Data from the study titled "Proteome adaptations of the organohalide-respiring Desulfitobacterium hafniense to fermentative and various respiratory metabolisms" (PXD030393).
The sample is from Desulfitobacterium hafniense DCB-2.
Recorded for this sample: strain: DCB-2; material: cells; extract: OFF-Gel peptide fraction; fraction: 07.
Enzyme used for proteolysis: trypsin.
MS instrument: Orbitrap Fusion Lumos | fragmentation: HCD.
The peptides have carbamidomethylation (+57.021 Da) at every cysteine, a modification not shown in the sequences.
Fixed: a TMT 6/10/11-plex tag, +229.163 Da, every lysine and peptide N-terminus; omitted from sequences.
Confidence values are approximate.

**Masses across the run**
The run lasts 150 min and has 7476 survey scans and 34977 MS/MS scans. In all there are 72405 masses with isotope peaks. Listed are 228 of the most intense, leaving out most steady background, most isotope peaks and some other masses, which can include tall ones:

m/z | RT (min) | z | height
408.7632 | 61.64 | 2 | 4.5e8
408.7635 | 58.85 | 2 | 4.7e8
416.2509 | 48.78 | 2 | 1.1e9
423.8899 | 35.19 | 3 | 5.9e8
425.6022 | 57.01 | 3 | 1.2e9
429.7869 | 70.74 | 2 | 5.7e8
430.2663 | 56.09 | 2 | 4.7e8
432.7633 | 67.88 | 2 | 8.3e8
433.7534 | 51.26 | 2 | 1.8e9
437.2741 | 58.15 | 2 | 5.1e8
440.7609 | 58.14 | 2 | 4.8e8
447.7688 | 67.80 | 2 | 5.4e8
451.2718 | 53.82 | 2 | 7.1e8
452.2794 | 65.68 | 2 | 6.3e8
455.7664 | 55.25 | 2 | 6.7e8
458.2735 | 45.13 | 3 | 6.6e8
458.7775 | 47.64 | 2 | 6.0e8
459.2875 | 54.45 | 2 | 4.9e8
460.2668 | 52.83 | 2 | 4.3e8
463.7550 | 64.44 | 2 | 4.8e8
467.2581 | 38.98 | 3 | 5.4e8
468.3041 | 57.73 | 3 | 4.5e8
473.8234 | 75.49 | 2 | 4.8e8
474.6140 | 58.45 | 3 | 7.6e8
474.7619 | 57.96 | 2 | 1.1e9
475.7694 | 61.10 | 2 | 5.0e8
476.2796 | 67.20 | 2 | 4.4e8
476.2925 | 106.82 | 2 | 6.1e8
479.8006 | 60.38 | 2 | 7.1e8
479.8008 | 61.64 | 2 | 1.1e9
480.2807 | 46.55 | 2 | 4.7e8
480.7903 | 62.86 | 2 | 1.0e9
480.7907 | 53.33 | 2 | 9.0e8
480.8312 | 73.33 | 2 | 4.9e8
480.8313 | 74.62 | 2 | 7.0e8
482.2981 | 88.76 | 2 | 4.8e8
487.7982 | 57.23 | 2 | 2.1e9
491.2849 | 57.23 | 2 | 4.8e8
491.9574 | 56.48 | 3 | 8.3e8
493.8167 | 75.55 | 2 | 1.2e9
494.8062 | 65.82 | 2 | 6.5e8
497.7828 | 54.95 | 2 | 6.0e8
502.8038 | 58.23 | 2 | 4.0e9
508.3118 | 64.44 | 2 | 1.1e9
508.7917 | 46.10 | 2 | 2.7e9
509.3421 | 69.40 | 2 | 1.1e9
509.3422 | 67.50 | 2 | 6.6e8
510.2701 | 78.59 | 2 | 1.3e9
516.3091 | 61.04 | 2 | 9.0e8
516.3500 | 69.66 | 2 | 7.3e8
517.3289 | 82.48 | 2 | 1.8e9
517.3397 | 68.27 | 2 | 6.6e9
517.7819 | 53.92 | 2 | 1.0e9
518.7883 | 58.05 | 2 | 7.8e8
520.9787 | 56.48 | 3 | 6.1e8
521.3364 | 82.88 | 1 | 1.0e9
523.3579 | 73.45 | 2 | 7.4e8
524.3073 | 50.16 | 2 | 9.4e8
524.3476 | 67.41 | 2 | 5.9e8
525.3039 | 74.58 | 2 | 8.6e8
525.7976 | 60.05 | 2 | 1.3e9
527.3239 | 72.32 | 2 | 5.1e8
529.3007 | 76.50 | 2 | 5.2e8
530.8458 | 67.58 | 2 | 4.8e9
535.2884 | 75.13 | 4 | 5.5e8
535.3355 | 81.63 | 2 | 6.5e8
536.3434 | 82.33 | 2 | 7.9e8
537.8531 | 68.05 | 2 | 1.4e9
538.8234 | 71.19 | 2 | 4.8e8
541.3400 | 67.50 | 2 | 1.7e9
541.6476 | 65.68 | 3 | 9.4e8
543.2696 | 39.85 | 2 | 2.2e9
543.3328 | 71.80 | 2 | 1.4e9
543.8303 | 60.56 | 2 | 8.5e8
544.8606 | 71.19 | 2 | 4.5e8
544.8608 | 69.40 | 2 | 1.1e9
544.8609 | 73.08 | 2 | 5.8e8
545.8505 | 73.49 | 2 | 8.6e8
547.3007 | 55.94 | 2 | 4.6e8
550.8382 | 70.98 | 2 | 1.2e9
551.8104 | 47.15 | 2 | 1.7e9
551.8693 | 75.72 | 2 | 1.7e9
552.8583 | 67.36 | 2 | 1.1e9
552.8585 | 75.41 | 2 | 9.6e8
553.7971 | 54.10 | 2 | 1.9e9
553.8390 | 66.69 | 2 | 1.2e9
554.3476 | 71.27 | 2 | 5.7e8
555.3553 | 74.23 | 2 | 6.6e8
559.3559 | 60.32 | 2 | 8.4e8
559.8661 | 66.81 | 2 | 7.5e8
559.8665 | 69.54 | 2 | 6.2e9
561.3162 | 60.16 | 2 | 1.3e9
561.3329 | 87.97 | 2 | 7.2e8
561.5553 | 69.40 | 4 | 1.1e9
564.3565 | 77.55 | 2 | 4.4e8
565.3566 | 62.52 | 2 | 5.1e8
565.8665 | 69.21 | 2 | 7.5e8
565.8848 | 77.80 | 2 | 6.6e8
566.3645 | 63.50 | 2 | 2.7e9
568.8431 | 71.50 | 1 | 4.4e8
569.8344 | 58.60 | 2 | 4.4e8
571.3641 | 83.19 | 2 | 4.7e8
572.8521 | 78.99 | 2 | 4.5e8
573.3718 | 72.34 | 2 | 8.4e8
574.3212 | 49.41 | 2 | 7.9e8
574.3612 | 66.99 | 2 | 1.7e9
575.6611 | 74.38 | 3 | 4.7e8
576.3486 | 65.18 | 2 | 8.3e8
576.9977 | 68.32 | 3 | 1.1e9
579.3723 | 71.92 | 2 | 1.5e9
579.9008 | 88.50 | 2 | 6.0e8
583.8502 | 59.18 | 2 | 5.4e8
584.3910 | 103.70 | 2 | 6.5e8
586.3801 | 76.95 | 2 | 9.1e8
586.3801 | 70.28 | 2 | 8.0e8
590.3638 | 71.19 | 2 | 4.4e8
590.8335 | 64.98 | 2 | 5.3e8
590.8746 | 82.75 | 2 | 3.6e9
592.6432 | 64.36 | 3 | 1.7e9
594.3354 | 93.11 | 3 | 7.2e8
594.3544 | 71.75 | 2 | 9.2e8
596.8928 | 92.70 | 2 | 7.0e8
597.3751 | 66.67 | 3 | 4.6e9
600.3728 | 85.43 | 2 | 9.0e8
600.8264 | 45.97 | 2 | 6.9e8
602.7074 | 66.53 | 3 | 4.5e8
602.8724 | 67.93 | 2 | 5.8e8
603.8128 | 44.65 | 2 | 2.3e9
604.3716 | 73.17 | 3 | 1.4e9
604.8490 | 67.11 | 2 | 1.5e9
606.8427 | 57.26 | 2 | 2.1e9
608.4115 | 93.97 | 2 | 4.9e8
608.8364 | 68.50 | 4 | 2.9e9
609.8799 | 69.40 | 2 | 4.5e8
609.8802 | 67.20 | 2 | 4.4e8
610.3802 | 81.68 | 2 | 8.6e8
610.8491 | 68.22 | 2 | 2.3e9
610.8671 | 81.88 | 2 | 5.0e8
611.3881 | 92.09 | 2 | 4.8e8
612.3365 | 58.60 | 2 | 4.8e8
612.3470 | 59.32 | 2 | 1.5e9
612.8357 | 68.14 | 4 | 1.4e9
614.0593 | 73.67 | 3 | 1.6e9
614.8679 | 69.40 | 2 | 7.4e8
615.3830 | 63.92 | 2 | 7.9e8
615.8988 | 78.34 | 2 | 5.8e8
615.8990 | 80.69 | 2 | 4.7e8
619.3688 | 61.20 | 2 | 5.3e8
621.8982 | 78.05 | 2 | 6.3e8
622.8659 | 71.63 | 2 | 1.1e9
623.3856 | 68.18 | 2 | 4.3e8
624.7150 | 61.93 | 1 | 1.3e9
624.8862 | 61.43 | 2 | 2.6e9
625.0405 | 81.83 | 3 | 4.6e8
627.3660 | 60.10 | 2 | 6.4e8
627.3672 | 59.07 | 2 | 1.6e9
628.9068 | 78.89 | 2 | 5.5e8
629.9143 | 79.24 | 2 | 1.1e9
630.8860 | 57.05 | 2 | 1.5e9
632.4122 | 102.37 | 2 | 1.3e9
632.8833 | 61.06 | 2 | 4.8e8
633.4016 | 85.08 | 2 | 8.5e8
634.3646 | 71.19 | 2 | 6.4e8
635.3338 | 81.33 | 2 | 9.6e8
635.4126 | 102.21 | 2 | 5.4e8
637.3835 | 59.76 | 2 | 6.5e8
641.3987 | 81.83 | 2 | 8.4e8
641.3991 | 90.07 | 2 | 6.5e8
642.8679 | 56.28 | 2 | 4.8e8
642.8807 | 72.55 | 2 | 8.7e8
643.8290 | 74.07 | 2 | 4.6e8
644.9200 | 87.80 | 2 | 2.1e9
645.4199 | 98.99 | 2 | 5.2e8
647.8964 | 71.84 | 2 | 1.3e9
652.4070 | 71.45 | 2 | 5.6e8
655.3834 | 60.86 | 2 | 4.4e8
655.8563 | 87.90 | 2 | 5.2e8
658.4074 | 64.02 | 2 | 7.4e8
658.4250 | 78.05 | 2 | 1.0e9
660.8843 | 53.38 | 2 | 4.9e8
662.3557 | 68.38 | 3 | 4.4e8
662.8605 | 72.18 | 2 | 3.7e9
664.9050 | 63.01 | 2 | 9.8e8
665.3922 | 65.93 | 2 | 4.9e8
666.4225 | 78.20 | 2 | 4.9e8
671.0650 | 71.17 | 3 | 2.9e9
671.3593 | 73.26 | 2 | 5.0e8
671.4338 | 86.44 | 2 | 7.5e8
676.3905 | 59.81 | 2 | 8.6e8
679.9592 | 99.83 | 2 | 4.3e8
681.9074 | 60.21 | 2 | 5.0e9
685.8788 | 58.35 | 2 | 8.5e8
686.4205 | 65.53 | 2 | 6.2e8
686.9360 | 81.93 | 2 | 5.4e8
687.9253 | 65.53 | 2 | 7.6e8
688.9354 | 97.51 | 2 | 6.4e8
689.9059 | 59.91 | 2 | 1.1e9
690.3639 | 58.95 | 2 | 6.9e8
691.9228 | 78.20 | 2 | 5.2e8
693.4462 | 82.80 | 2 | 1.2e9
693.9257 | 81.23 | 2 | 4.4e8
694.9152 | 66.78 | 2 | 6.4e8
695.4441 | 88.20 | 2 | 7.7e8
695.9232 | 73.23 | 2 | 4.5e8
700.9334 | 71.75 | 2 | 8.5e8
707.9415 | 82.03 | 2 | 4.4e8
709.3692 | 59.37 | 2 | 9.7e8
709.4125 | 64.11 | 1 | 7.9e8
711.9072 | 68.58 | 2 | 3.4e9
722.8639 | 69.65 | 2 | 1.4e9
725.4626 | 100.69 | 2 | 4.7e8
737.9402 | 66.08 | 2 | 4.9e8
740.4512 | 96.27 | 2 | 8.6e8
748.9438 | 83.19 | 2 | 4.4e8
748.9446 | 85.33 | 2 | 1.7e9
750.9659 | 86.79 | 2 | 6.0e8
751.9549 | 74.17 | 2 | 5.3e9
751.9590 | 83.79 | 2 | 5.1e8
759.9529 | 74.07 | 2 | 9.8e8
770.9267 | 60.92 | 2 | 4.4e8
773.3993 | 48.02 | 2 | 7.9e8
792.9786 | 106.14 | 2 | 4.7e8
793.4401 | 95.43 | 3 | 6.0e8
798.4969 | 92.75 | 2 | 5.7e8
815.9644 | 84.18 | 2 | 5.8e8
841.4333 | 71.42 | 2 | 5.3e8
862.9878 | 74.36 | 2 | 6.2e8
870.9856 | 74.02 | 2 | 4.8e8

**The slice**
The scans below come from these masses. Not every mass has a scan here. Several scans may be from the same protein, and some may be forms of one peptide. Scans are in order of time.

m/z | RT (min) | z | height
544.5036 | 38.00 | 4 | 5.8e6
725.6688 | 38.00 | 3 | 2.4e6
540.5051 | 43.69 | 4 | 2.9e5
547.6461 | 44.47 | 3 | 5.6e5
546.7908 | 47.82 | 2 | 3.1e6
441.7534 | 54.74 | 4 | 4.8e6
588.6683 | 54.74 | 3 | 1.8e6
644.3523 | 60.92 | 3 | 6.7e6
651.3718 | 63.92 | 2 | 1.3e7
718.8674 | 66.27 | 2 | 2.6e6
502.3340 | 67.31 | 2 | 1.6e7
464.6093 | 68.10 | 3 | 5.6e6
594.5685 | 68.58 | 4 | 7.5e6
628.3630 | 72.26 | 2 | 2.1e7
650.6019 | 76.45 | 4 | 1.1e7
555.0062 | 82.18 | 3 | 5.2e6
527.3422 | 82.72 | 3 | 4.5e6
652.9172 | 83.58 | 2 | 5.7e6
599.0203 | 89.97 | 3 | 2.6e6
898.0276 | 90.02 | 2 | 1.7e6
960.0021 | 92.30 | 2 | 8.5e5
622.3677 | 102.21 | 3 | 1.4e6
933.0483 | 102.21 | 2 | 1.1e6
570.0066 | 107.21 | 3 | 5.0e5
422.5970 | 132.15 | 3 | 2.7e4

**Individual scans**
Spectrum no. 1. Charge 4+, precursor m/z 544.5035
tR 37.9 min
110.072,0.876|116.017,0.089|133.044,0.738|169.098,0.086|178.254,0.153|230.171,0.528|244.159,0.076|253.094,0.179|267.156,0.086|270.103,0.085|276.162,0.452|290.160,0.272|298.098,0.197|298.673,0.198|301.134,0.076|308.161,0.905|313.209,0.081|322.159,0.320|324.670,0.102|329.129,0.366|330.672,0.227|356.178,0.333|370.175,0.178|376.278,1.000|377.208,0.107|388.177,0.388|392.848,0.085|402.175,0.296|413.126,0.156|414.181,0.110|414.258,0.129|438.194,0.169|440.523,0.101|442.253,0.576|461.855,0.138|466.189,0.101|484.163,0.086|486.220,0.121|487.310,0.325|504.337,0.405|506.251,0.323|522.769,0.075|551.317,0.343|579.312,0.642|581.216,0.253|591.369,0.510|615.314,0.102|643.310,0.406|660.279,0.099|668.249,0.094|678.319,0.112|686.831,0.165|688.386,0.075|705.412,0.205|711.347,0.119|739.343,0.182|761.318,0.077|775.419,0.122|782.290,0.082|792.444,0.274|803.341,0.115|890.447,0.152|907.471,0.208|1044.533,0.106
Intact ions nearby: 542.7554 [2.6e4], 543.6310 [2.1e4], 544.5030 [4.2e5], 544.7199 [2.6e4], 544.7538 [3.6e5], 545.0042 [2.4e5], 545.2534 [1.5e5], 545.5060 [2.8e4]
ID: M[Oxidation]EHCPACHDSNSQK
Conf.: 99%
Matched peaks: 376.28 [y1 +K] | 504.34 [y2 +Q] | 591.37 [y3 +S] | 705.41 [y4 +N] | 792.44 [y5 +S] | 907.47 [y6 +D] | 1044.53 [y7 +H] | 522.77 [y7++] | 686.83 [y10++ +PAC] | 377.21 [b1 +M[Oxidation]] | 506.25 [b2 +E] | 643.31 [b3 +H] | 322.16 [b3++] | 803.34 [b4 +C] | 402.18 [b4++] | 486.22 [b6++ +PA] | 461.86 [b9+++ +CHD] | 487.31 [y2-NH3] | 244.16 [y2-NH3++] | 688.39 [y4-NH3] | 775.42 [y5-NH3] | 890.45 [y6-NH3] | 678.32 [y10-NH3++] | 442.25 [b2-CH4SO] | 579.31 [b3-CH4SO] | 739.34 [b4-CH4SO] | 615.31 [a3] | 169.10 [internal PA] | 253.09 [internal HD] | 270.10 [internal HC-CO] | 298.10 [internal HC] | 329.13 [internal CPA] | 413.13 [internal CHD] | 466.19 [internal HCPA] | 484.16 [internal ACHD] | 581.22 [internal PACHD] | 668.25 [internal PACHDS] | 110.07 [Imm-H] | 133.04 [Imm-C(cam)] | 230.17 [cleaved tag]

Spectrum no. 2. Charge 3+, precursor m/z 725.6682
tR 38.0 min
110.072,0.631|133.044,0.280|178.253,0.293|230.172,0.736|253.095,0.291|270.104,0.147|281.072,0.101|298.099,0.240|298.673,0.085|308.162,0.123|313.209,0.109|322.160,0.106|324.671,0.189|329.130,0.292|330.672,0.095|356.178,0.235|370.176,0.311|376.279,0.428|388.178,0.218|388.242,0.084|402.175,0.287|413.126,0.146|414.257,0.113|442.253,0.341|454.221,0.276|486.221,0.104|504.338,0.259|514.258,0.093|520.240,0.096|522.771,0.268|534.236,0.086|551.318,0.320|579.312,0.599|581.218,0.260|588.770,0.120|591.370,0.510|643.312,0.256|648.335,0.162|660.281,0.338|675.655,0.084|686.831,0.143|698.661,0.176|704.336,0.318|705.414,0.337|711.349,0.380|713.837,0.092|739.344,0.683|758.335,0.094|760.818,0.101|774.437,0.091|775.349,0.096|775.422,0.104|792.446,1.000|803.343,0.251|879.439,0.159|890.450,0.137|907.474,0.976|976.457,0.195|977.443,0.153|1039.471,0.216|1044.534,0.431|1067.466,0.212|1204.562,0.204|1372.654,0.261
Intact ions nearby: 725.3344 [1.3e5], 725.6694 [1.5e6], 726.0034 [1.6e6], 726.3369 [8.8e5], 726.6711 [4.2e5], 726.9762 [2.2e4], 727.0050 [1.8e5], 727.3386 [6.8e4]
The same neutral mass as scan 1, in a different charge state and at about the same time. Recurring here: scan 1's y2, y3, y4, y5, y6, y7, y7++ and y10++.
ID: M[Oxidation]EHCPACHDSNSQK
Conf.: 99%
Matched peaks: 376.28 [y1 +K] | 504.34 [y2 +Q] | 591.37 [y3 +S] | 705.41 [y4 +N] | 792.45 [y5 +S] | 907.47 [y6 +D] | 1044.53 [y7 +H] | 522.77 [y7++] | 1204.56 [y8 +C] | 1372.65 [y10 +PA] | 686.83 [y10++] | 643.31 [b3 +M[Oxidation]EH] | 322.16 [b3++] | 803.34 [b4 +C] | 402.18 [b4++] | 486.22 [b6++ +PA] | 774.44 [y5-H2O] | 775.42 [y5-NH3] | 890.45 [y6-NH3] | 514.26 [y7-NH3++] | 758.34 [y11-NH3++] | 442.25 [b2-CH4SO] | 579.31 [b3-CH4SO] | 739.34 [b4-CH4SO] | 1067.47 [b7-CH4SO] | 775.35 [a4] | 704.34 [prec-CH4SO+++] | 253.10 [internal HD] | 270.10 [internal HC-CO] | 298.10 [internal HC] | 329.13 [internal CPA] | 413.13 [internal CHD] | 581.22 [internal PACHD] | 110.07 [Imm-H] | 133.04 [Imm-C(cam)] | 230.17 [cleaved tag]

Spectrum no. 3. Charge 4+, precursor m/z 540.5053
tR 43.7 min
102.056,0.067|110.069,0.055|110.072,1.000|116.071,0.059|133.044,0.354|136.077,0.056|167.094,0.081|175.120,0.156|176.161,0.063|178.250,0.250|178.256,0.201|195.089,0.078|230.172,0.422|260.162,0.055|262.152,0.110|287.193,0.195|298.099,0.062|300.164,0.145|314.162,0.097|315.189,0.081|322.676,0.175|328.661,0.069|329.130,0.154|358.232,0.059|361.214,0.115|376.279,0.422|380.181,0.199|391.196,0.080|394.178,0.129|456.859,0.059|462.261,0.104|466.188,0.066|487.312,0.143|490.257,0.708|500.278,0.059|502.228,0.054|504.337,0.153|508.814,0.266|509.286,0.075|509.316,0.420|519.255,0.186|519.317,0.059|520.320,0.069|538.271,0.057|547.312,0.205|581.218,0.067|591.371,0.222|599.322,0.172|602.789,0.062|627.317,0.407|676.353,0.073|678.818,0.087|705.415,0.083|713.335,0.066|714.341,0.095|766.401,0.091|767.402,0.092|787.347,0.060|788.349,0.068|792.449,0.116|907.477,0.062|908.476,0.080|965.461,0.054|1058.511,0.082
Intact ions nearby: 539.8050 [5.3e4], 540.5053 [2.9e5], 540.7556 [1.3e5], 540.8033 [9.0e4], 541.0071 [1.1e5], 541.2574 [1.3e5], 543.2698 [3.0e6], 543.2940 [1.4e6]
Relative to scan 2, the neutral mass is about 15.99 Da lighter. The peaks in common include scan 2's y1, y2, y3, y4, y5 and y6. Moved by the same mass, divided by the ion's charge: that scan's b3 to 627.32, b3++ to 314.16, b4 to 787.35, b4++ to 394.18.
ID: MEHCPACHDSNSQK
Conf.: 99%
Matched peaks: 376.28 [y1 +K] | 504.34 [y2 +Q] | 591.37 [y3 +S] | 705.42 [y4 +N] | 792.45 [y5 +S] | 907.48 [y6 +D] | 602.79 [y8++ +CH] | 361.21 [b1 +M] | 490.26 [b2 +E] | 627.32 [b3 +H] | 314.16 [b3++] | 787.35 [b4 +C] | 394.18 [b4++] | 487.31 [y2-NH3] | 462.26 [a2] | 599.32 [a3] | 298.10 [internal HC] | 329.13 [internal CPA] | 466.19 [internal HCPA] | 581.22 [internal PACHD] | 102.06 [Imm-E] | 110.07 [Imm-H] | 133.04 [Imm-C(cam)] | 230.17 [cleaved tag]
Probable second peptide in the scan: GPYESGSGHSSGLGHQESR, charge 4, m/z 540.26; its peaks: 175.12 [y1] | 262.15 [y2] | 391.20 [y3] | 519.26 [y4] | 547.31 [b3] | 676.35 [b4] | 713.34 [y6]

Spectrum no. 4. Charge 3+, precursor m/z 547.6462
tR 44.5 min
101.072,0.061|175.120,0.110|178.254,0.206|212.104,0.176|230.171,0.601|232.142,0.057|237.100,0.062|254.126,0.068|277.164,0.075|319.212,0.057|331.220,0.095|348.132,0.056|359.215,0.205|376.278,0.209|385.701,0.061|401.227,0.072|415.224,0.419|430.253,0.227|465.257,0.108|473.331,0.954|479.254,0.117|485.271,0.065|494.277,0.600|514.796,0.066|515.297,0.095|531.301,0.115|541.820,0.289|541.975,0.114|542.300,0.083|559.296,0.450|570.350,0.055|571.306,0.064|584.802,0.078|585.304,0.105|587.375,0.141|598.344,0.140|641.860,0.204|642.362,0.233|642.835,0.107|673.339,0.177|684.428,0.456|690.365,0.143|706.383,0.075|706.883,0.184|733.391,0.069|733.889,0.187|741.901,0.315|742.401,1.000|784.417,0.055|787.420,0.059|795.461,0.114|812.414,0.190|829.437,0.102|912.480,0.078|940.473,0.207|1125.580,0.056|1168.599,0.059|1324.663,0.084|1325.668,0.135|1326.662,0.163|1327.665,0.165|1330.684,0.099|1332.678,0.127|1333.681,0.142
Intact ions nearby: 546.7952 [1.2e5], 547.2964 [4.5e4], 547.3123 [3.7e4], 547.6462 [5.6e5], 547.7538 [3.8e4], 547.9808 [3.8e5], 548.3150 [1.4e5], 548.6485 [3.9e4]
ID: EAENRQPNPK
Conf.: 99%
Matched peaks: 376.28 [y1 +K] | 473.33 [y2 +P] | 587.38 [y3 +N] | 684.43 [y4 +P] | 541.82 [y7++ +NRQ] | 641.86 [y9++ +AE] | 359.22 [b1 +E] | 430.25 [b2 +A] | 559.30 [b3 +E] | 673.34 [b4 +N] | 829.44 [b5 +R] | 415.22 [b5++] | 479.25 [b6++ +Q] | 1168.60 [b8 +PN] | 584.80 [b8++] | 570.35 [y3-NH3] | 795.46 [y5-NH3] | 812.41 [b5-NH3] | 940.47 [b6-NH3] | 331.22 [a1] | 531.30 [a3] | 541.98 [prec-NH3+++] | 212.10 [internal PN] | 101.07 [Imm-Q] | 230.17 [cleaved tag] | 585.30 [b8++ 13C] | 642.36 [y9++ 13C]

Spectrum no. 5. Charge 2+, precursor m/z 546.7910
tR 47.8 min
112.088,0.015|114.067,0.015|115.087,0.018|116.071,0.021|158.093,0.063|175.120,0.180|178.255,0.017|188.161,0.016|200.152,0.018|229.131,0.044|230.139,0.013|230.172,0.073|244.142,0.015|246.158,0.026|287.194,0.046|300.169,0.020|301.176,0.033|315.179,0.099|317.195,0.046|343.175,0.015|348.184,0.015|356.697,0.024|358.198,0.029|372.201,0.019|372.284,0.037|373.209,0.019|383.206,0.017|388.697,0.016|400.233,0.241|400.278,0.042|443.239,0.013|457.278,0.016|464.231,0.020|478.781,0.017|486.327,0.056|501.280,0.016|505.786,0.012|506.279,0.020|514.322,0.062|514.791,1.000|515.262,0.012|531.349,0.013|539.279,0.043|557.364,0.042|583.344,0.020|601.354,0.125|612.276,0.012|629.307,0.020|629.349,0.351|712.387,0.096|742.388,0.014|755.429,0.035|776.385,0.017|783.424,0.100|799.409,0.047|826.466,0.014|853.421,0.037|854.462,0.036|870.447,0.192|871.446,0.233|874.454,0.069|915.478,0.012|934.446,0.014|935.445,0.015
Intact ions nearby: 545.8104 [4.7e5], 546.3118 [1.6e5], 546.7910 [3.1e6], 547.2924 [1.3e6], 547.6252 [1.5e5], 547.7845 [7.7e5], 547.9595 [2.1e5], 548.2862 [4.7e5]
ID: GLNDM[Oxidation]AAR
Conf.: 99%
Matched peaks: 175.12 [y1 +R] | 246.16 [y2 +A] | 317.20 [y3 +A] | 464.23 [y4 +M[Oxidation]] | 287.19 [b1 +G] | 400.28 [b2 +L] | 514.32 [b3 +N] | 629.35 [b4 +D] | 776.39 [b5 +M[Oxidation]] | 158.09 [y1-NH3] | 229.13 [y2-NH3] | 300.17 [y3-NH3] | 400.23 [y4-CH4SO] | 515.26 [y5-CH4SO] | 629.31 [y6-CH4SO] | 742.39 [y7-CH4SO] | 712.39 [b5-CH4SO] | 783.42 [b6-CH4SO] | 854.46 [b7-CH4SO] | 372.28 [a2] | 486.33 [a3] | 601.35 [a4] | 514.79 [prec-CH4SO++] | 112.09 [Imm-R-NH3] | 230.17 [cleaved tag]

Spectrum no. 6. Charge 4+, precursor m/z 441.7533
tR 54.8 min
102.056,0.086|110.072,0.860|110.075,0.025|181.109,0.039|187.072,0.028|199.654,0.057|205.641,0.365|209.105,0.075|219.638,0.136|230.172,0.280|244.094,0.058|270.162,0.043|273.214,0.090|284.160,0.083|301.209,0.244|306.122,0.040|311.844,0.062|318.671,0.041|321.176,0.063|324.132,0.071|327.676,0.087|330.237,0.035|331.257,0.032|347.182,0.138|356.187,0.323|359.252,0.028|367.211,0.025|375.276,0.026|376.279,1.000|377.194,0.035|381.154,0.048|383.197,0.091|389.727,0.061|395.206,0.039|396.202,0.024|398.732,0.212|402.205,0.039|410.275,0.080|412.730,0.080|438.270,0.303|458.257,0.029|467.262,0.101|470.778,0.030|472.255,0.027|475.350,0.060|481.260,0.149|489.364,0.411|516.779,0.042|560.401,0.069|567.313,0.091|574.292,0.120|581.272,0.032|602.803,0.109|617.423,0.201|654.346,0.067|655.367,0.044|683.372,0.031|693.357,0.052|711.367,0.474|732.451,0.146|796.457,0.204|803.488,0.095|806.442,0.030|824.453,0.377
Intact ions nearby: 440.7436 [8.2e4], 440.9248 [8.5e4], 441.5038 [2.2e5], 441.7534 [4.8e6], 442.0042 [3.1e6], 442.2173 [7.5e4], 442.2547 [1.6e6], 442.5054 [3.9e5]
ID: AHESGIHADGALK
Conf.: 99%
Matched peaks: 376.28 [y1 +K] | 489.36 [y2 +L] | 560.40 [y3 +A] | 617.42 [y4 +G] | 732.45 [y5 +D] | 803.49 [y6 +A] | 470.78 [y7++ +H] | 301.21 [b1 +A] | 438.27 [b2 +H] | 219.64 [b2++] | 567.31 [b3 +E] | 284.16 [b3++] | 654.35 [b4 +S] | 327.68 [b4++] | 711.37 [b5 +G] | 356.19 [b5++] | 824.45 [b6 +I] | 412.73 [b6++] | 481.26 [b7++ +H] | 321.18 [b7+++] | 516.78 [b8++ +A] | 574.29 [b9++ +D] | 383.20 [b9+++] | 602.80 [b10++ +G] | 402.21 [b10+++] | 359.25 [y1-NH3] | 318.67 [b4-H2O++] | 693.36 [b5-H2O] | 347.18 [b5-H2O++] | 806.44 [b6-H2O] | 472.26 [b7-H2O++] | 273.21 [a1] | 410.28 [a2] | 683.37 [a5] | 796.46 [a6] | 181.11 [internal HA-CO] | 187.07 [internal AD] | 209.11 [internal HA] | 244.09 [internal ADG] | 324.13 [internal HAD] | 381.15 [internal HADG] | 395.21 [internal SGIH] | 102.06 [Imm-E] | 110.07 [Imm-H] | 230.17 [cleaved tag]

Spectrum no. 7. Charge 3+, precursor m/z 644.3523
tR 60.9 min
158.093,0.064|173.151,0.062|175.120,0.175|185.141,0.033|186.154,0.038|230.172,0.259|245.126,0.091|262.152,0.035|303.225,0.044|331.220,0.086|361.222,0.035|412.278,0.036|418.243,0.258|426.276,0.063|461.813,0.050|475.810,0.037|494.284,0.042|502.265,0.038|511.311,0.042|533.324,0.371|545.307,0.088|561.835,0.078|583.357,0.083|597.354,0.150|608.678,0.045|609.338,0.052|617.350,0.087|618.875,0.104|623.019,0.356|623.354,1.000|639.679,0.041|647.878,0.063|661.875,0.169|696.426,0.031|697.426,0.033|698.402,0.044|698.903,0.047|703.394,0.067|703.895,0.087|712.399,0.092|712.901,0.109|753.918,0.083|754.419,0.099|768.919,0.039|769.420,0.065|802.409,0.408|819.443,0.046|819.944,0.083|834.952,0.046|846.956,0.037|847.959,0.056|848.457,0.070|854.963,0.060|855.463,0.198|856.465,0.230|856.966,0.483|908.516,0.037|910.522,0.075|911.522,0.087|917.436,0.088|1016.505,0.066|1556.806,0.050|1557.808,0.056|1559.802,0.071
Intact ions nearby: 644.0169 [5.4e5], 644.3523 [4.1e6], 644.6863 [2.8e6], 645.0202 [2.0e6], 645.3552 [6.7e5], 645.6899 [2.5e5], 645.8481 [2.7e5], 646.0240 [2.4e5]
ID: TYKVDGAETM[Oxidation]VSR
Conf.: 99%
Matched peaks: 175.12 [y1 +R] | 262.15 [y2 +S] | 361.22 [y3 +V] | 331.22 [b1 +T] | 494.28 [b2 +Y] | 426.28 [b3++ +K] | 475.81 [b4++ +V] | 533.32 [b5++ +D] | 561.84 [b6++ +G] | 597.35 [b7++ +A] | 661.88 [b8++ +E] | 712.40 [b9++ +T] | 158.09 [y1-NH3] | 245.13 [y2-NH3] | 545.31 [y5-CH4SO] | 802.41 [y8-CH4SO] | 917.44 [y9-CH4SO] | 1016.51 [y10-CH4SO] | 703.39 [b9-H2O++] | 303.23 [a1] | 623.02 [prec-CH4SO+++] | 230.17 [cleaved tag] | 703.90 [b9-H2O++ 13C] | 712.90 [b9++ 13C]

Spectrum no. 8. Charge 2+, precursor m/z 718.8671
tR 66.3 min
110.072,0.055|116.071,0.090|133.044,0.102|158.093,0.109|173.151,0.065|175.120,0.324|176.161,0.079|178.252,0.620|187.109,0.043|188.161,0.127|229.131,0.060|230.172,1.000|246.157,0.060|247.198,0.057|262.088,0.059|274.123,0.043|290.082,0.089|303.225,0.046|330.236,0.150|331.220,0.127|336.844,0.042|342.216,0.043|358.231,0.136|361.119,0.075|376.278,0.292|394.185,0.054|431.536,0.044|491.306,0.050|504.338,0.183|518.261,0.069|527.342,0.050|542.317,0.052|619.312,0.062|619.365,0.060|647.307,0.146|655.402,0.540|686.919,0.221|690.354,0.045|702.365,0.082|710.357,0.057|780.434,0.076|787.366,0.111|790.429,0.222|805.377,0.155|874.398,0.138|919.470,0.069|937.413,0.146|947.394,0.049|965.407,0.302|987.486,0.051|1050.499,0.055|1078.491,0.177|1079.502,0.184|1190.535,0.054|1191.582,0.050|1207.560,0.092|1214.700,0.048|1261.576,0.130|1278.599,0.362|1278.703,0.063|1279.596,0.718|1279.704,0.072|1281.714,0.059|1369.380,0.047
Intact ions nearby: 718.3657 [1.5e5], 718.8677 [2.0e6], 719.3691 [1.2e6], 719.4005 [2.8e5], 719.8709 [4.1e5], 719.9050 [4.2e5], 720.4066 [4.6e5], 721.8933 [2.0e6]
ID: QCEASCILAR
Conf.: 99%
Matched peaks: 175.12 [y1 +R] | 246.16 [y2 +A] | 790.43 [y7] | 919.47 [y8 +E] | 1079.50 [y9 +C] | 358.23 [b1 +Q] | 518.26 [b2 +C] | 647.31 [b3 +E] | 805.38 [b5 +AS] | 965.41 [b6 +C] | 1078.49 [b7 +I] | 1191.58 [b8 +L] | 158.09 [y1-NH3] | 229.13 [y2-NH3] | 342.22 [y3-NH3] | 702.37 [y6-NH3] | 787.37 [b5-H2O] | 947.39 [b6-H2O] | 330.24 [a1] | 619.31 [a3] | 937.41 [a6] | 1050.50 [a7] | 710.36 [prec-NH3++] | 361.12 [internal CEA] | 133.04 [Imm-C(cam)] | 230.17 [cleaved tag]

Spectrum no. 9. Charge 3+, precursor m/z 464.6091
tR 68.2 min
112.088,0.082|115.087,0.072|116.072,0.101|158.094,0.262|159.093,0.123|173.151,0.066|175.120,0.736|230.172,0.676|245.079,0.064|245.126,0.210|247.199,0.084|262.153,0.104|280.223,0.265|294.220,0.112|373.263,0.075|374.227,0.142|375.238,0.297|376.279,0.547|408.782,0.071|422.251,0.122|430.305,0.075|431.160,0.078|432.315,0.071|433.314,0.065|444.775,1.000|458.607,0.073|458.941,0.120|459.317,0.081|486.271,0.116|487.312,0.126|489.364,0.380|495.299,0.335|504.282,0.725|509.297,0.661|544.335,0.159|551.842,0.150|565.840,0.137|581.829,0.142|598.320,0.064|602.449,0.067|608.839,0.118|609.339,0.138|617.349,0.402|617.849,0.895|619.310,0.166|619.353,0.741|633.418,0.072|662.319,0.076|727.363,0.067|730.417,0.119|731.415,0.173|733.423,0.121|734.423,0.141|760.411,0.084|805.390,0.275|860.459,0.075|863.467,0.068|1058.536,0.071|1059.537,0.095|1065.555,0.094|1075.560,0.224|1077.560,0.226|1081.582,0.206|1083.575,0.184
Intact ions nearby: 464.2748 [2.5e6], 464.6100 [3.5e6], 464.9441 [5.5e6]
ID: KWDELSR
Conf.: 99%
Matched peaks: 175.12 [y1 +R] | 262.15 [y2 +S] | 375.24 [y3 +L] | 504.28 [y4 +E] | 619.31 [y5 +D] | 805.39 [y6 +W] | 294.22 [b1++ +K] | 444.78 [b3++ +WD] | 509.30 [b4++ +E] | 565.84 [b5++ +L] | 158.09 [y1-NH3] | 245.13 [y2-NH3] | 486.27 [y4-H2O] | 458.61 [prec-H2O+++] | 431.16 [internal WDE] | 112.09 [Imm-R-NH3] | 159.09 [Imm-W] | 230.17 [cleaved tag] | 458.94 [prec-H2O+++ 13C]

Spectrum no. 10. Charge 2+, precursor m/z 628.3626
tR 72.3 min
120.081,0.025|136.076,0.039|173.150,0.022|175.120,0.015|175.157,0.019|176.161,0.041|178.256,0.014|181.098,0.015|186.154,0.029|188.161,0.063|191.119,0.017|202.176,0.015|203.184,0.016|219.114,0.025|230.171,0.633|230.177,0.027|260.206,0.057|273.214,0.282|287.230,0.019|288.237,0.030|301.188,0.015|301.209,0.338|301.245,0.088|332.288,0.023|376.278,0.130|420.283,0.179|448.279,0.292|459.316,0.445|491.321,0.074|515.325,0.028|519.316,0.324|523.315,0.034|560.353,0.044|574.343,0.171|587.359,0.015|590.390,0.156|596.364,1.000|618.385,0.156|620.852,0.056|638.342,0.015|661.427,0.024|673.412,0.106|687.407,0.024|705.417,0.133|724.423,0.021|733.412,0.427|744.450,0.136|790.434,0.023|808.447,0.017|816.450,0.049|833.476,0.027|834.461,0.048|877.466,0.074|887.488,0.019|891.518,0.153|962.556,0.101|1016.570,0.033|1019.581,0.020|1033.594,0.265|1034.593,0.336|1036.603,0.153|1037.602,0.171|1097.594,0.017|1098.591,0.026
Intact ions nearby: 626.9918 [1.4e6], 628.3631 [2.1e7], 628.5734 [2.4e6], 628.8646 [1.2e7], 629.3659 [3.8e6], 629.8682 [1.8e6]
ID: AFAVDM[Oxidation]K
Conf.: 99%
Matched peaks: 376.28 [y1 +K] | 523.32 [y2 +M[Oxidation]] | 638.34 [y3 +D] | 808.45 [y5 +AV] | 301.21 [b1 +A] | 448.28 [b2 +F] | 519.32 [b3 +A] | 618.39 [b4 +V] | 733.41 [b5 +D] | 459.32 [y2-CH4SO] | 574.34 [y3-CH4SO] | 673.41 [y4-CH4SO] | 744.45 [y5-CH4SO] | 790.43 [y5-H2O] | 891.52 [y6-CH4SO] | 816.45 [b6-CH4SO] | 273.21 [a1] | 420.28 [a2] | 491.32 [a3] | 590.39 [a4] | 705.42 [a5] | 596.36 [prec-CH4SO++] | 120.08 [Imm-F] | 230.17 [cleaved tag]

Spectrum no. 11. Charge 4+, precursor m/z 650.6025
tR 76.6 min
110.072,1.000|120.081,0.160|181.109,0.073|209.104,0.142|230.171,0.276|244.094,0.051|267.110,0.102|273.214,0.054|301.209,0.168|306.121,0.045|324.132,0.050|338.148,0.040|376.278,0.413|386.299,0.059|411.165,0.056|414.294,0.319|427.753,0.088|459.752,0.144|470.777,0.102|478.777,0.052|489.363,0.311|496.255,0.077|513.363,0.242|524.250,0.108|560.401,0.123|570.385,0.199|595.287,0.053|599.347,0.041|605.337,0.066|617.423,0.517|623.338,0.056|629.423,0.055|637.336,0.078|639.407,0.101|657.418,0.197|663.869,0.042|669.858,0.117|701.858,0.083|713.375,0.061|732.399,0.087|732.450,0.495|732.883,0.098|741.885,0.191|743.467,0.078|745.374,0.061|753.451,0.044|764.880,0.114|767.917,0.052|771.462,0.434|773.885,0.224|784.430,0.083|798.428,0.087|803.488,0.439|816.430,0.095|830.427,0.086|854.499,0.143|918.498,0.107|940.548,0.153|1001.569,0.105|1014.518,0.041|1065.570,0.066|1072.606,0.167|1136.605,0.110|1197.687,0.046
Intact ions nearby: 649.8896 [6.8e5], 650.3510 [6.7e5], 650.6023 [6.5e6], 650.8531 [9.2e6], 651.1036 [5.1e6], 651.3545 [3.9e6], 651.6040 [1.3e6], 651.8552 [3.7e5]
Relative to scan 6, this peptide measures about 835.40 Da heavier. The peaks in common include scan 6's b1, y1, y2, y3, y4, y5, y6 and y7++. Shifted by that mass, divided by the ion's charge: scan 6's b2++ to 637.34 (b10++ here), b3++ to 701.86 (b11++ here), b4++ to 745.37 (b12++ here), b5++ to 773.89 (b13++ here), b6++ to 830.43 (b14++ here).
ID: AIVGSNM[Oxidation]FAHESGIHADGALK
Conf.: 99%
Matched peaks: 376.28 [y1 +K] | 489.36 [y2 +L] | 560.40 [y3 +A] | 617.42 [y4 +G] | 732.45 [y5 +D] | 803.49 [y6 +A] | 940.55 [y7 +H] | 470.78 [y7++] | 1197.69 [y10 +SGI] | 599.35 [y10++] | 663.87 [y11++ +E] | 732.40 [y12++ +H] | 767.92 [y13++ +A] | 301.21 [b1 +A] | 414.29 [b2 +I] | 513.36 [b3 +V] | 570.39 [b4 +G] | 657.42 [b5 +S] | 771.46 [b6 +N] | 918.50 [b7 +M[Oxidation]] | 1065.57 [b8 +F] | 1136.61 [b9 +A] | 637.34 [b10++ +H] | 701.86 [b11++ +E] | 745.37 [b12++ +S] | 773.89 [b13++ +G] | 830.43 [b14++ +I] | 639.41 [b5-H2O] | 753.45 [b6-H2O] | 854.50 [b7-CH4SO] | 1001.57 [b8-CH4SO] | 1072.61 [b9-CH4SO] | 764.88 [b13-H2O++] | 273.21 [a1] | 386.30 [a2] | 629.42 [a5] | 743.47 [a6] | 181.11 [internal AH-CO] | 209.10 [internal AH] | 244.09 [internal ADG] | 267.11 [internal HE] | 324.13 [internal HAD] | 338.15 [internal AHE] | 411.17 [internal HESG] | 110.07 [Imm-H] | 120.08 [Imm-F] | 230.17 [cleaved tag]

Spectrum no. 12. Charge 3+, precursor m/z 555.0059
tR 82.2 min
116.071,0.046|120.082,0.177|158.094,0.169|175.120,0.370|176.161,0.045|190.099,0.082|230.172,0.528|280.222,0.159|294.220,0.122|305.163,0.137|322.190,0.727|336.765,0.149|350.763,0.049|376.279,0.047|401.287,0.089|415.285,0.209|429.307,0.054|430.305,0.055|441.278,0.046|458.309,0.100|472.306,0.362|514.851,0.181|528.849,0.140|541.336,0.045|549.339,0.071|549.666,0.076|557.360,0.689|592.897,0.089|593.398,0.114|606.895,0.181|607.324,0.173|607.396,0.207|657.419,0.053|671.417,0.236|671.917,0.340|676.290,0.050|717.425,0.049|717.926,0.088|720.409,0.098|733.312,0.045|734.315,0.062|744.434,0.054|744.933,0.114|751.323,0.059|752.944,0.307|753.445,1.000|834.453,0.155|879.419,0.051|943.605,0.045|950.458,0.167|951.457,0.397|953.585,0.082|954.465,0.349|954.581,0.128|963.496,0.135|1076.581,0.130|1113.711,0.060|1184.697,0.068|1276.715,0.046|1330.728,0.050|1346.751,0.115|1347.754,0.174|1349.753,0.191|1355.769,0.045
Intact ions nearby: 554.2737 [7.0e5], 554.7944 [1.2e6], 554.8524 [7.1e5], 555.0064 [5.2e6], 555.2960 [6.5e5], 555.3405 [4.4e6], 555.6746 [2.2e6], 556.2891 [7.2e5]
ID: KIENLGVEFR
Conf.: 99%
Matched peaks: 175.12 [y1 +R] | 322.19 [y2 +F] | 607.32 [y5 +GVE] | 720.41 [y6 +L] | 834.45 [y7 +N] | 963.50 [y8 +E] | 1076.58 [y9 +I] | 294.22 [b1++ +K] | 350.76 [b2++ +I] | 415.29 [b3++ +E] | 943.61 [b4 +N] | 472.31 [b4++] | 528.85 [b5++ +L] | 1113.71 [b6 +G] | 557.36 [b6++] | 606.90 [b7++ +V] | 671.42 [b8++ +E] | 158.09 [y1-NH3] | 305.16 [y2-NH3] | 120.08 [Imm-F] | 230.17 [cleaved tag] | 607.40 [b7++ 13C] | 671.92 [b8++ 13C]

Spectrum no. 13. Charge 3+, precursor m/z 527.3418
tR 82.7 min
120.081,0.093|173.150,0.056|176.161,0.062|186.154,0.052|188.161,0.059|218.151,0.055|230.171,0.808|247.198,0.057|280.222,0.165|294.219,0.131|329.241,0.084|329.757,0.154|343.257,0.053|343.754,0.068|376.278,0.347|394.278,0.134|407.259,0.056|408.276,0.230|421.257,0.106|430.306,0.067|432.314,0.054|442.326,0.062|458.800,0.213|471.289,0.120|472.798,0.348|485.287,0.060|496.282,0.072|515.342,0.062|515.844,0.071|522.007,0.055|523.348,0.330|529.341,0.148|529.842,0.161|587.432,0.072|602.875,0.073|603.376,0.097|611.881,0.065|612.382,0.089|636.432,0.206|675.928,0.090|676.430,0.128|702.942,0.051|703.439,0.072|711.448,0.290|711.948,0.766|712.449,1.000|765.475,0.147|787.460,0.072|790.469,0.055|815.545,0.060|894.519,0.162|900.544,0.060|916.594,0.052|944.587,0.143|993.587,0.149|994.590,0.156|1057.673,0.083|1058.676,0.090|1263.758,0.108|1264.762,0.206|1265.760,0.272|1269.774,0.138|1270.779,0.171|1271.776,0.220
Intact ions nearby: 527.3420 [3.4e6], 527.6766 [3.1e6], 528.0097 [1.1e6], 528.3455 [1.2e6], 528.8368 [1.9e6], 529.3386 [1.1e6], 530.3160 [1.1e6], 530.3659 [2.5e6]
ID: KVEELFK
Conf.: 99%
Matched peaks: 376.28 [y1 +K] | 523.35 [y2 +F] | 636.43 [y3 +L] | 765.48 [y4 +E] | 894.52 [y5 +E] | 993.59 [y6 +V] | 587.43 [b1 +K] | 294.22 [b1++] | 343.75 [b2++ +V] | 815.55 [b3 +E] | 408.28 [b3++] | 944.59 [b4 +E] | 472.80 [b4++] | 1057.67 [b5 +L] | 529.34 [b5++] | 602.88 [b6++ +F] | 916.59 [a4] | 120.08 [Imm-F] | 230.17 [cleaved tag] | 529.84 [b5++ 13C] | 603.38 [b6++ 13C] | 994.59 [y6 13C] | 1058.68 [b5 13C]

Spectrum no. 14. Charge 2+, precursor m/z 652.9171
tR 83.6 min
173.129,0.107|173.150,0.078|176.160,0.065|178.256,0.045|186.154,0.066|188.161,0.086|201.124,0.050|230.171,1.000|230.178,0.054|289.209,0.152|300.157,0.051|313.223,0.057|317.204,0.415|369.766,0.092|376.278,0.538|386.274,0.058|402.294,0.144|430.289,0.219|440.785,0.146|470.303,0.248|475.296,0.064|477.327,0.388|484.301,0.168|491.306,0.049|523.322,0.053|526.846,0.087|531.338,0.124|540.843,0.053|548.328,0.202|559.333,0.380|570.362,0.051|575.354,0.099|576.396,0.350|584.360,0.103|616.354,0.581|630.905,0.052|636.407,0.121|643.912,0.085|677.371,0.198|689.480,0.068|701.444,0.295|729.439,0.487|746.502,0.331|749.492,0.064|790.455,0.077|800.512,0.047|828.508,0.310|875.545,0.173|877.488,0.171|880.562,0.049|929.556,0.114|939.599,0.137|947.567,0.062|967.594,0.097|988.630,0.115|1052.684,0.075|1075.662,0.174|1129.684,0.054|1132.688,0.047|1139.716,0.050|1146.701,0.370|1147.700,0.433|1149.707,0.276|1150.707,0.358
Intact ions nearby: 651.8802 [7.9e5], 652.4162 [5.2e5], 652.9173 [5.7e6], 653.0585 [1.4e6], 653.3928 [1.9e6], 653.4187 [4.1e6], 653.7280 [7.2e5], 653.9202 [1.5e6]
ID: SLGTLVEK
Conf.: 90%
Matched peaks: 376.28 [y1 +K] | 875.55 [y6] | 988.63 [y7 +L] | 317.20 [b1 +S] | 430.29 [b2 +L] | 701.44 [b5 +GTL] | 800.51 [b6 +V] | 929.56 [b7 +E] | 289.21 [a1] | 402.29 [a2] | 643.91 [prec-H2O++] | 230.17 [cleaved tag]

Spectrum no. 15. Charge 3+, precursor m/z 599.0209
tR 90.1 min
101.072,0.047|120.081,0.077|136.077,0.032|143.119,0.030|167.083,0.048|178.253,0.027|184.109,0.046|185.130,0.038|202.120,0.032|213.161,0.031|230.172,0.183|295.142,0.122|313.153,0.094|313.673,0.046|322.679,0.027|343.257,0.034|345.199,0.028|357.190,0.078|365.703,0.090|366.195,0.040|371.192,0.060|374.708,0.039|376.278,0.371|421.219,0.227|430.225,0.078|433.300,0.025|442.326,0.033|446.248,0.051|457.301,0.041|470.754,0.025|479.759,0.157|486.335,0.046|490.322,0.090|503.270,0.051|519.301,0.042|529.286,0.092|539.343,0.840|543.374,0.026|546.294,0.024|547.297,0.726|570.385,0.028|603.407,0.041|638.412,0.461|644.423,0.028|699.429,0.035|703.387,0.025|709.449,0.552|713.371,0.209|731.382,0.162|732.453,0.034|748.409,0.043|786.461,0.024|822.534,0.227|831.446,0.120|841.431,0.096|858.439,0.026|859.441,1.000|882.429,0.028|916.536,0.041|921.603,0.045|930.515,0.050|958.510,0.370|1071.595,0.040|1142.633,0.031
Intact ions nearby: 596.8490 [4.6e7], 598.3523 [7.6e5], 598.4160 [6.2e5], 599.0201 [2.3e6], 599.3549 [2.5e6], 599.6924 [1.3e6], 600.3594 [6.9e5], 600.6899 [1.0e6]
ID: IVTTSQGFEINK
Conf.: 90%
Matched peaks: 376.28 [y1 +K] | 490.32 [y2 +N] | 603.41 [y3 +I] | 732.45 [y4 +E] | 343.26 [b1 +I] | 442.33 [b2 +V] | 543.37 [b3 +T] | 644.42 [b4 +T] | 916.54 [b7 +SQG] | 101.07 [Imm-Q] | 120.08 [Imm-F] | 230.17 [cleaved tag]

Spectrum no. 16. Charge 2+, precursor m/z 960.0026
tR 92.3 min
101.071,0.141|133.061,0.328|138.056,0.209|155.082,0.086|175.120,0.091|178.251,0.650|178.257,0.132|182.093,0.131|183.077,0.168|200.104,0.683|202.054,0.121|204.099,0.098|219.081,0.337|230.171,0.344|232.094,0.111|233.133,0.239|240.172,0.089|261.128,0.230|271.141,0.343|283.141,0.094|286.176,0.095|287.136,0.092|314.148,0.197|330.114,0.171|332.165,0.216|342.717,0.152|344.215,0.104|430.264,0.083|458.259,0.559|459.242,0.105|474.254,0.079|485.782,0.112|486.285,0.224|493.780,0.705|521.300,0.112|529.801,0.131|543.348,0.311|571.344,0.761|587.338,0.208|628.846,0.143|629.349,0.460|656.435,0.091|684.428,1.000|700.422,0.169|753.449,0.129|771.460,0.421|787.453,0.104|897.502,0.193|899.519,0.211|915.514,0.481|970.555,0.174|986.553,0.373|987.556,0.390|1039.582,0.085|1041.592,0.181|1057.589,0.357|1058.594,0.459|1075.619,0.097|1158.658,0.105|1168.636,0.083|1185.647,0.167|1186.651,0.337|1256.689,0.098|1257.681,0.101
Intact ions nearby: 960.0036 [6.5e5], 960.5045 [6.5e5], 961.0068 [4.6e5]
ID: no peptide assigned

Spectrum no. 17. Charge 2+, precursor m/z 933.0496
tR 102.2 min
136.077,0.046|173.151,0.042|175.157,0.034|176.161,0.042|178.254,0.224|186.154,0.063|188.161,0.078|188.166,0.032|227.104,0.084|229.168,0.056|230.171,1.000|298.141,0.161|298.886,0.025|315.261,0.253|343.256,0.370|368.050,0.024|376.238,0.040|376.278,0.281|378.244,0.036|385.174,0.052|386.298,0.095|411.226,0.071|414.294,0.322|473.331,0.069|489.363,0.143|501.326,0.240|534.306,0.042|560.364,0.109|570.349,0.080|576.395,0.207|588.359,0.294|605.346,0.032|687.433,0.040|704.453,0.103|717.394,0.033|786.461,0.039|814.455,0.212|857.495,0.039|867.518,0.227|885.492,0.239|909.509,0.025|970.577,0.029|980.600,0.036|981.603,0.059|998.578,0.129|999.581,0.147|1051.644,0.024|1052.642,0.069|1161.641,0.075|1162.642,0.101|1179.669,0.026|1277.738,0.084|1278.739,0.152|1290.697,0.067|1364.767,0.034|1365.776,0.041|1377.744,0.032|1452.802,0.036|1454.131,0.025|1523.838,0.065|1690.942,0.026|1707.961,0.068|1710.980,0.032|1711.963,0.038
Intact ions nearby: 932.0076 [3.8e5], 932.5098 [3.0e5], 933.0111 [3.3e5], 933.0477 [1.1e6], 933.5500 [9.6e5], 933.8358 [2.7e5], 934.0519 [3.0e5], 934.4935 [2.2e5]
ID: LASSPEAIYQSLK
Conf.: 99%
Matched peaks: 376.28 [y1 +K] | 489.36 [y2 +L] | 576.40 [y3 +S] | 704.45 [y4 +Q] | 867.52 [y5 +Y] | 980.60 [y6 +I] | 1051.64 [y7 +A] | 1277.74 [y9 +PE] | 1364.77 [y10 +S] | 343.26 [b1 +L] | 414.29 [b2 +A] | 501.33 [b3 +S] | 588.36 [b4 +S] | 814.46 [b6 +PE] | 885.49 [b7 +A] | 998.58 [b8 +I] | 1161.64 [b9 +Y] | 687.43 [y4-NH3] | 717.39 [y11-H2O++] | 570.35 [b4-H2O] | 315.26 [a1] | 386.30 [a2] | 473.33 [a3] | 560.36 [a4] | 786.46 [a6] | 857.50 [a7] | 970.58 [a8] | 227.10 [internal PE] | 298.14 [internal PEA] | 385.17 [internal SPEA] | 411.23 [internal PEAI] | 136.08 [Imm-Y] | 230.17 [cleaved tag] | 999.58 [b8 13C] | 1162.64 [b9 13C] | 1365.78 [y10 13C]

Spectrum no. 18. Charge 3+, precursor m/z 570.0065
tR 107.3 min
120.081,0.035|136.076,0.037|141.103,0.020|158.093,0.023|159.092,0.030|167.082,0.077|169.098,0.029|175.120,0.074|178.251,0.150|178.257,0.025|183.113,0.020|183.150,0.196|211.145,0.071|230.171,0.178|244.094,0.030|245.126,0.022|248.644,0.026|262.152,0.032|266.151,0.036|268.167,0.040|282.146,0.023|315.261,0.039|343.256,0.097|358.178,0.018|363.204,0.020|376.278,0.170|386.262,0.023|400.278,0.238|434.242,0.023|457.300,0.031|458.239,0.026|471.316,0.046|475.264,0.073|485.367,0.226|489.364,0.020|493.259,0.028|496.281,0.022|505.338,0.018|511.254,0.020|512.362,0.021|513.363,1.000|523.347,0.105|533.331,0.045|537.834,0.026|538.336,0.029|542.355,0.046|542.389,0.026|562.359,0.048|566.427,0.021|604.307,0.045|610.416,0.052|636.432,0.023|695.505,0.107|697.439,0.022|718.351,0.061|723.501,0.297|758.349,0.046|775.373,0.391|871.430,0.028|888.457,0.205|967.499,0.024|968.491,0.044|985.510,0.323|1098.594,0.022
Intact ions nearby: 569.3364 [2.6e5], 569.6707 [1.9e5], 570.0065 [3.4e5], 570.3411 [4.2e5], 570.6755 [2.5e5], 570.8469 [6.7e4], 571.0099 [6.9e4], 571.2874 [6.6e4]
ID: LGIPLPLGNENVSR
Conf.: 99%
Matched peaks: 175.12 [y1 +R] | 262.15 [y2 +S] | 475.26 [y4 +NV] | 604.31 [y5 +E] | 718.35 [y6 +N] | 775.37 [y7 +G] | 888.46 [y8 +L] | 985.51 [y9 +P] | 493.26 [y9++] | 1098.59 [y10 +L] | 343.26 [b1 +L] | 400.28 [b2 +G] | 513.36 [b3 +I] | 610.42 [b4 +P] | 723.50 [b5 +L] | 158.09 [y1-NH3] | 245.13 [y2-NH3] | 458.24 [y4-NH3] | 758.35 [y7-NH3] | 871.43 [y8-NH3] | 967.50 [y9-H2O] | 968.49 [y9-NH3] | 315.26 [a1] | 485.37 [a3] | 695.51 [a5] | 183.15 [internal IP-CO] | 211.15 [internal IP] | 244.09 [internal NE] | 268.17 [internal GIP] | 511.25 [internal PLGNE] | 230.17 [cleaved tag]

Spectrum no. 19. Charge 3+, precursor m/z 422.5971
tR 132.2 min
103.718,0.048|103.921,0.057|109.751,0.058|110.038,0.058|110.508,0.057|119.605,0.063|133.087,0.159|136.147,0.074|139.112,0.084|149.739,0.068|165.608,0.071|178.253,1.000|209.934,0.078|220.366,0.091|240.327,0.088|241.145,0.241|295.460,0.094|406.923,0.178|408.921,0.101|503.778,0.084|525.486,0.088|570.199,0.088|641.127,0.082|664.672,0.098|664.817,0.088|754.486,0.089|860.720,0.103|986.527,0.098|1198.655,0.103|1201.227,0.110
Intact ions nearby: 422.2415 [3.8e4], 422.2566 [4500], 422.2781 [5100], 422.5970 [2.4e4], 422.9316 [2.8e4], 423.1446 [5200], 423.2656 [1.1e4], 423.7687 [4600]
ID: unknown

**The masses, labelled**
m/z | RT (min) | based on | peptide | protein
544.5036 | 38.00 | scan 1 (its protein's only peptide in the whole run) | M[Oxidation]EHCPACHDSNSQK | CsoR family transcriptional regulator (B8FRI4) (rests on one peptide)
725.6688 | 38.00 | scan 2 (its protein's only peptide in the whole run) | M[Oxidation]EHCPACHDSNSQK | CsoR family transcriptional regulator (B8FRI4) (rests on one peptide)
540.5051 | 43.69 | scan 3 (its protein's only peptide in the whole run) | MEHCPACHDSNSQK | CsoR family transcriptional regulator (B8FRI4) (rests on one peptide)
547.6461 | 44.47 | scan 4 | EAENRQPNPK | Homocitrate synthase (B8FP49)
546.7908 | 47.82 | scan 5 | GLNDM[Oxidation]AAR | FAD-dependent pyridine nucleotide-disulphide oxidoreductase (B8FWR9)
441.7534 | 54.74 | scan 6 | AHESGIHADGALK | Homocitrate synthase (B8FP49)
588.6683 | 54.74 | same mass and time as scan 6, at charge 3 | AHESGIHADGALK | Homocitrate synthase (B8FP49)
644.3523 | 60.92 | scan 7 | TYKVDGAETM[Oxidation]VSR | Glycolate oxidase iron-sulfur subunit (B8FVI7)
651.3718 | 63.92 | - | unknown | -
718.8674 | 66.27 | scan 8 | QCEASCILAR | FAD-dependent pyridine nucleotide-disulphide oxidoreductase (B8FWR9)
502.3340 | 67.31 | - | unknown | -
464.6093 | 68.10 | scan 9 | KWDELSR | Helicase domain protein (B8FV56)
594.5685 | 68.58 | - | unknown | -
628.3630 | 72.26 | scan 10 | AFAVDM[Oxidation]K | Homocitrate synthase (B8FP49)
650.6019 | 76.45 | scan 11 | AIVGSNM[Oxidation]FAHESGIHADGALK | Homocitrate synthase (B8FP49)
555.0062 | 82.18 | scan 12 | KIENLGVEFR | FAD-dependent pyridine nucleotide-disulphide oxidoreductase (B8FWR9)
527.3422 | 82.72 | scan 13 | KVEELFK | Helicase domain protein (B8FV56)
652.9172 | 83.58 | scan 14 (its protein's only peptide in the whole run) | SLGTLVEK | scpB (rests on one peptide)
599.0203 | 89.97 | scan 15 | IVTTSQGFEINK | FAD-dependent pyridine nucleotide-disulphide oxidoreductase (B8FWR9)
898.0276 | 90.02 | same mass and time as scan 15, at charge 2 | IVTTSQGFEINK | FAD-dependent pyridine nucleotide-disulphide oxidoreductase (B8FWR9)
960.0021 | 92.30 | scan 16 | unknown | -
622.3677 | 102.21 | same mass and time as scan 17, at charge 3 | LASSPEAIYQSLK | Helicase domain protein (B8FV56)
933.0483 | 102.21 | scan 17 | LASSPEAIYQSLK | Helicase domain protein (B8FV56)
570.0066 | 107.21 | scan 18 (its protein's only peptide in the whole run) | LGIPLPLGNENVSR | Uncharacterized protein (B8FZ57) (rests on one peptide)
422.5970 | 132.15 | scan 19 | unknown | -

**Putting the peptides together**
- Scans 4, 6, 10 and 11: 4 peptides of Homocitrate synthase (Dhaf_1522, B8FP49). These scans cover residues 276-296, 352-358 and 376-385 of its 387 residues.
- Scans 5, 8, 12 and 15: 4 peptides of FAD-dependent pyridine nucleotide-disulphide oxidoreductase (Dhaf_4566, B8FWR9). These scans cover residues 79-88, 177-186, 291-298 and 370-381 of its 438 residues.
- Scans 9, 13 and 17: 3 peptides of Helicase domain protein (Dhaf_0637, B8FV56). These scans cover residues 380-392, 477-483 and 542-548 of its 1168 residues.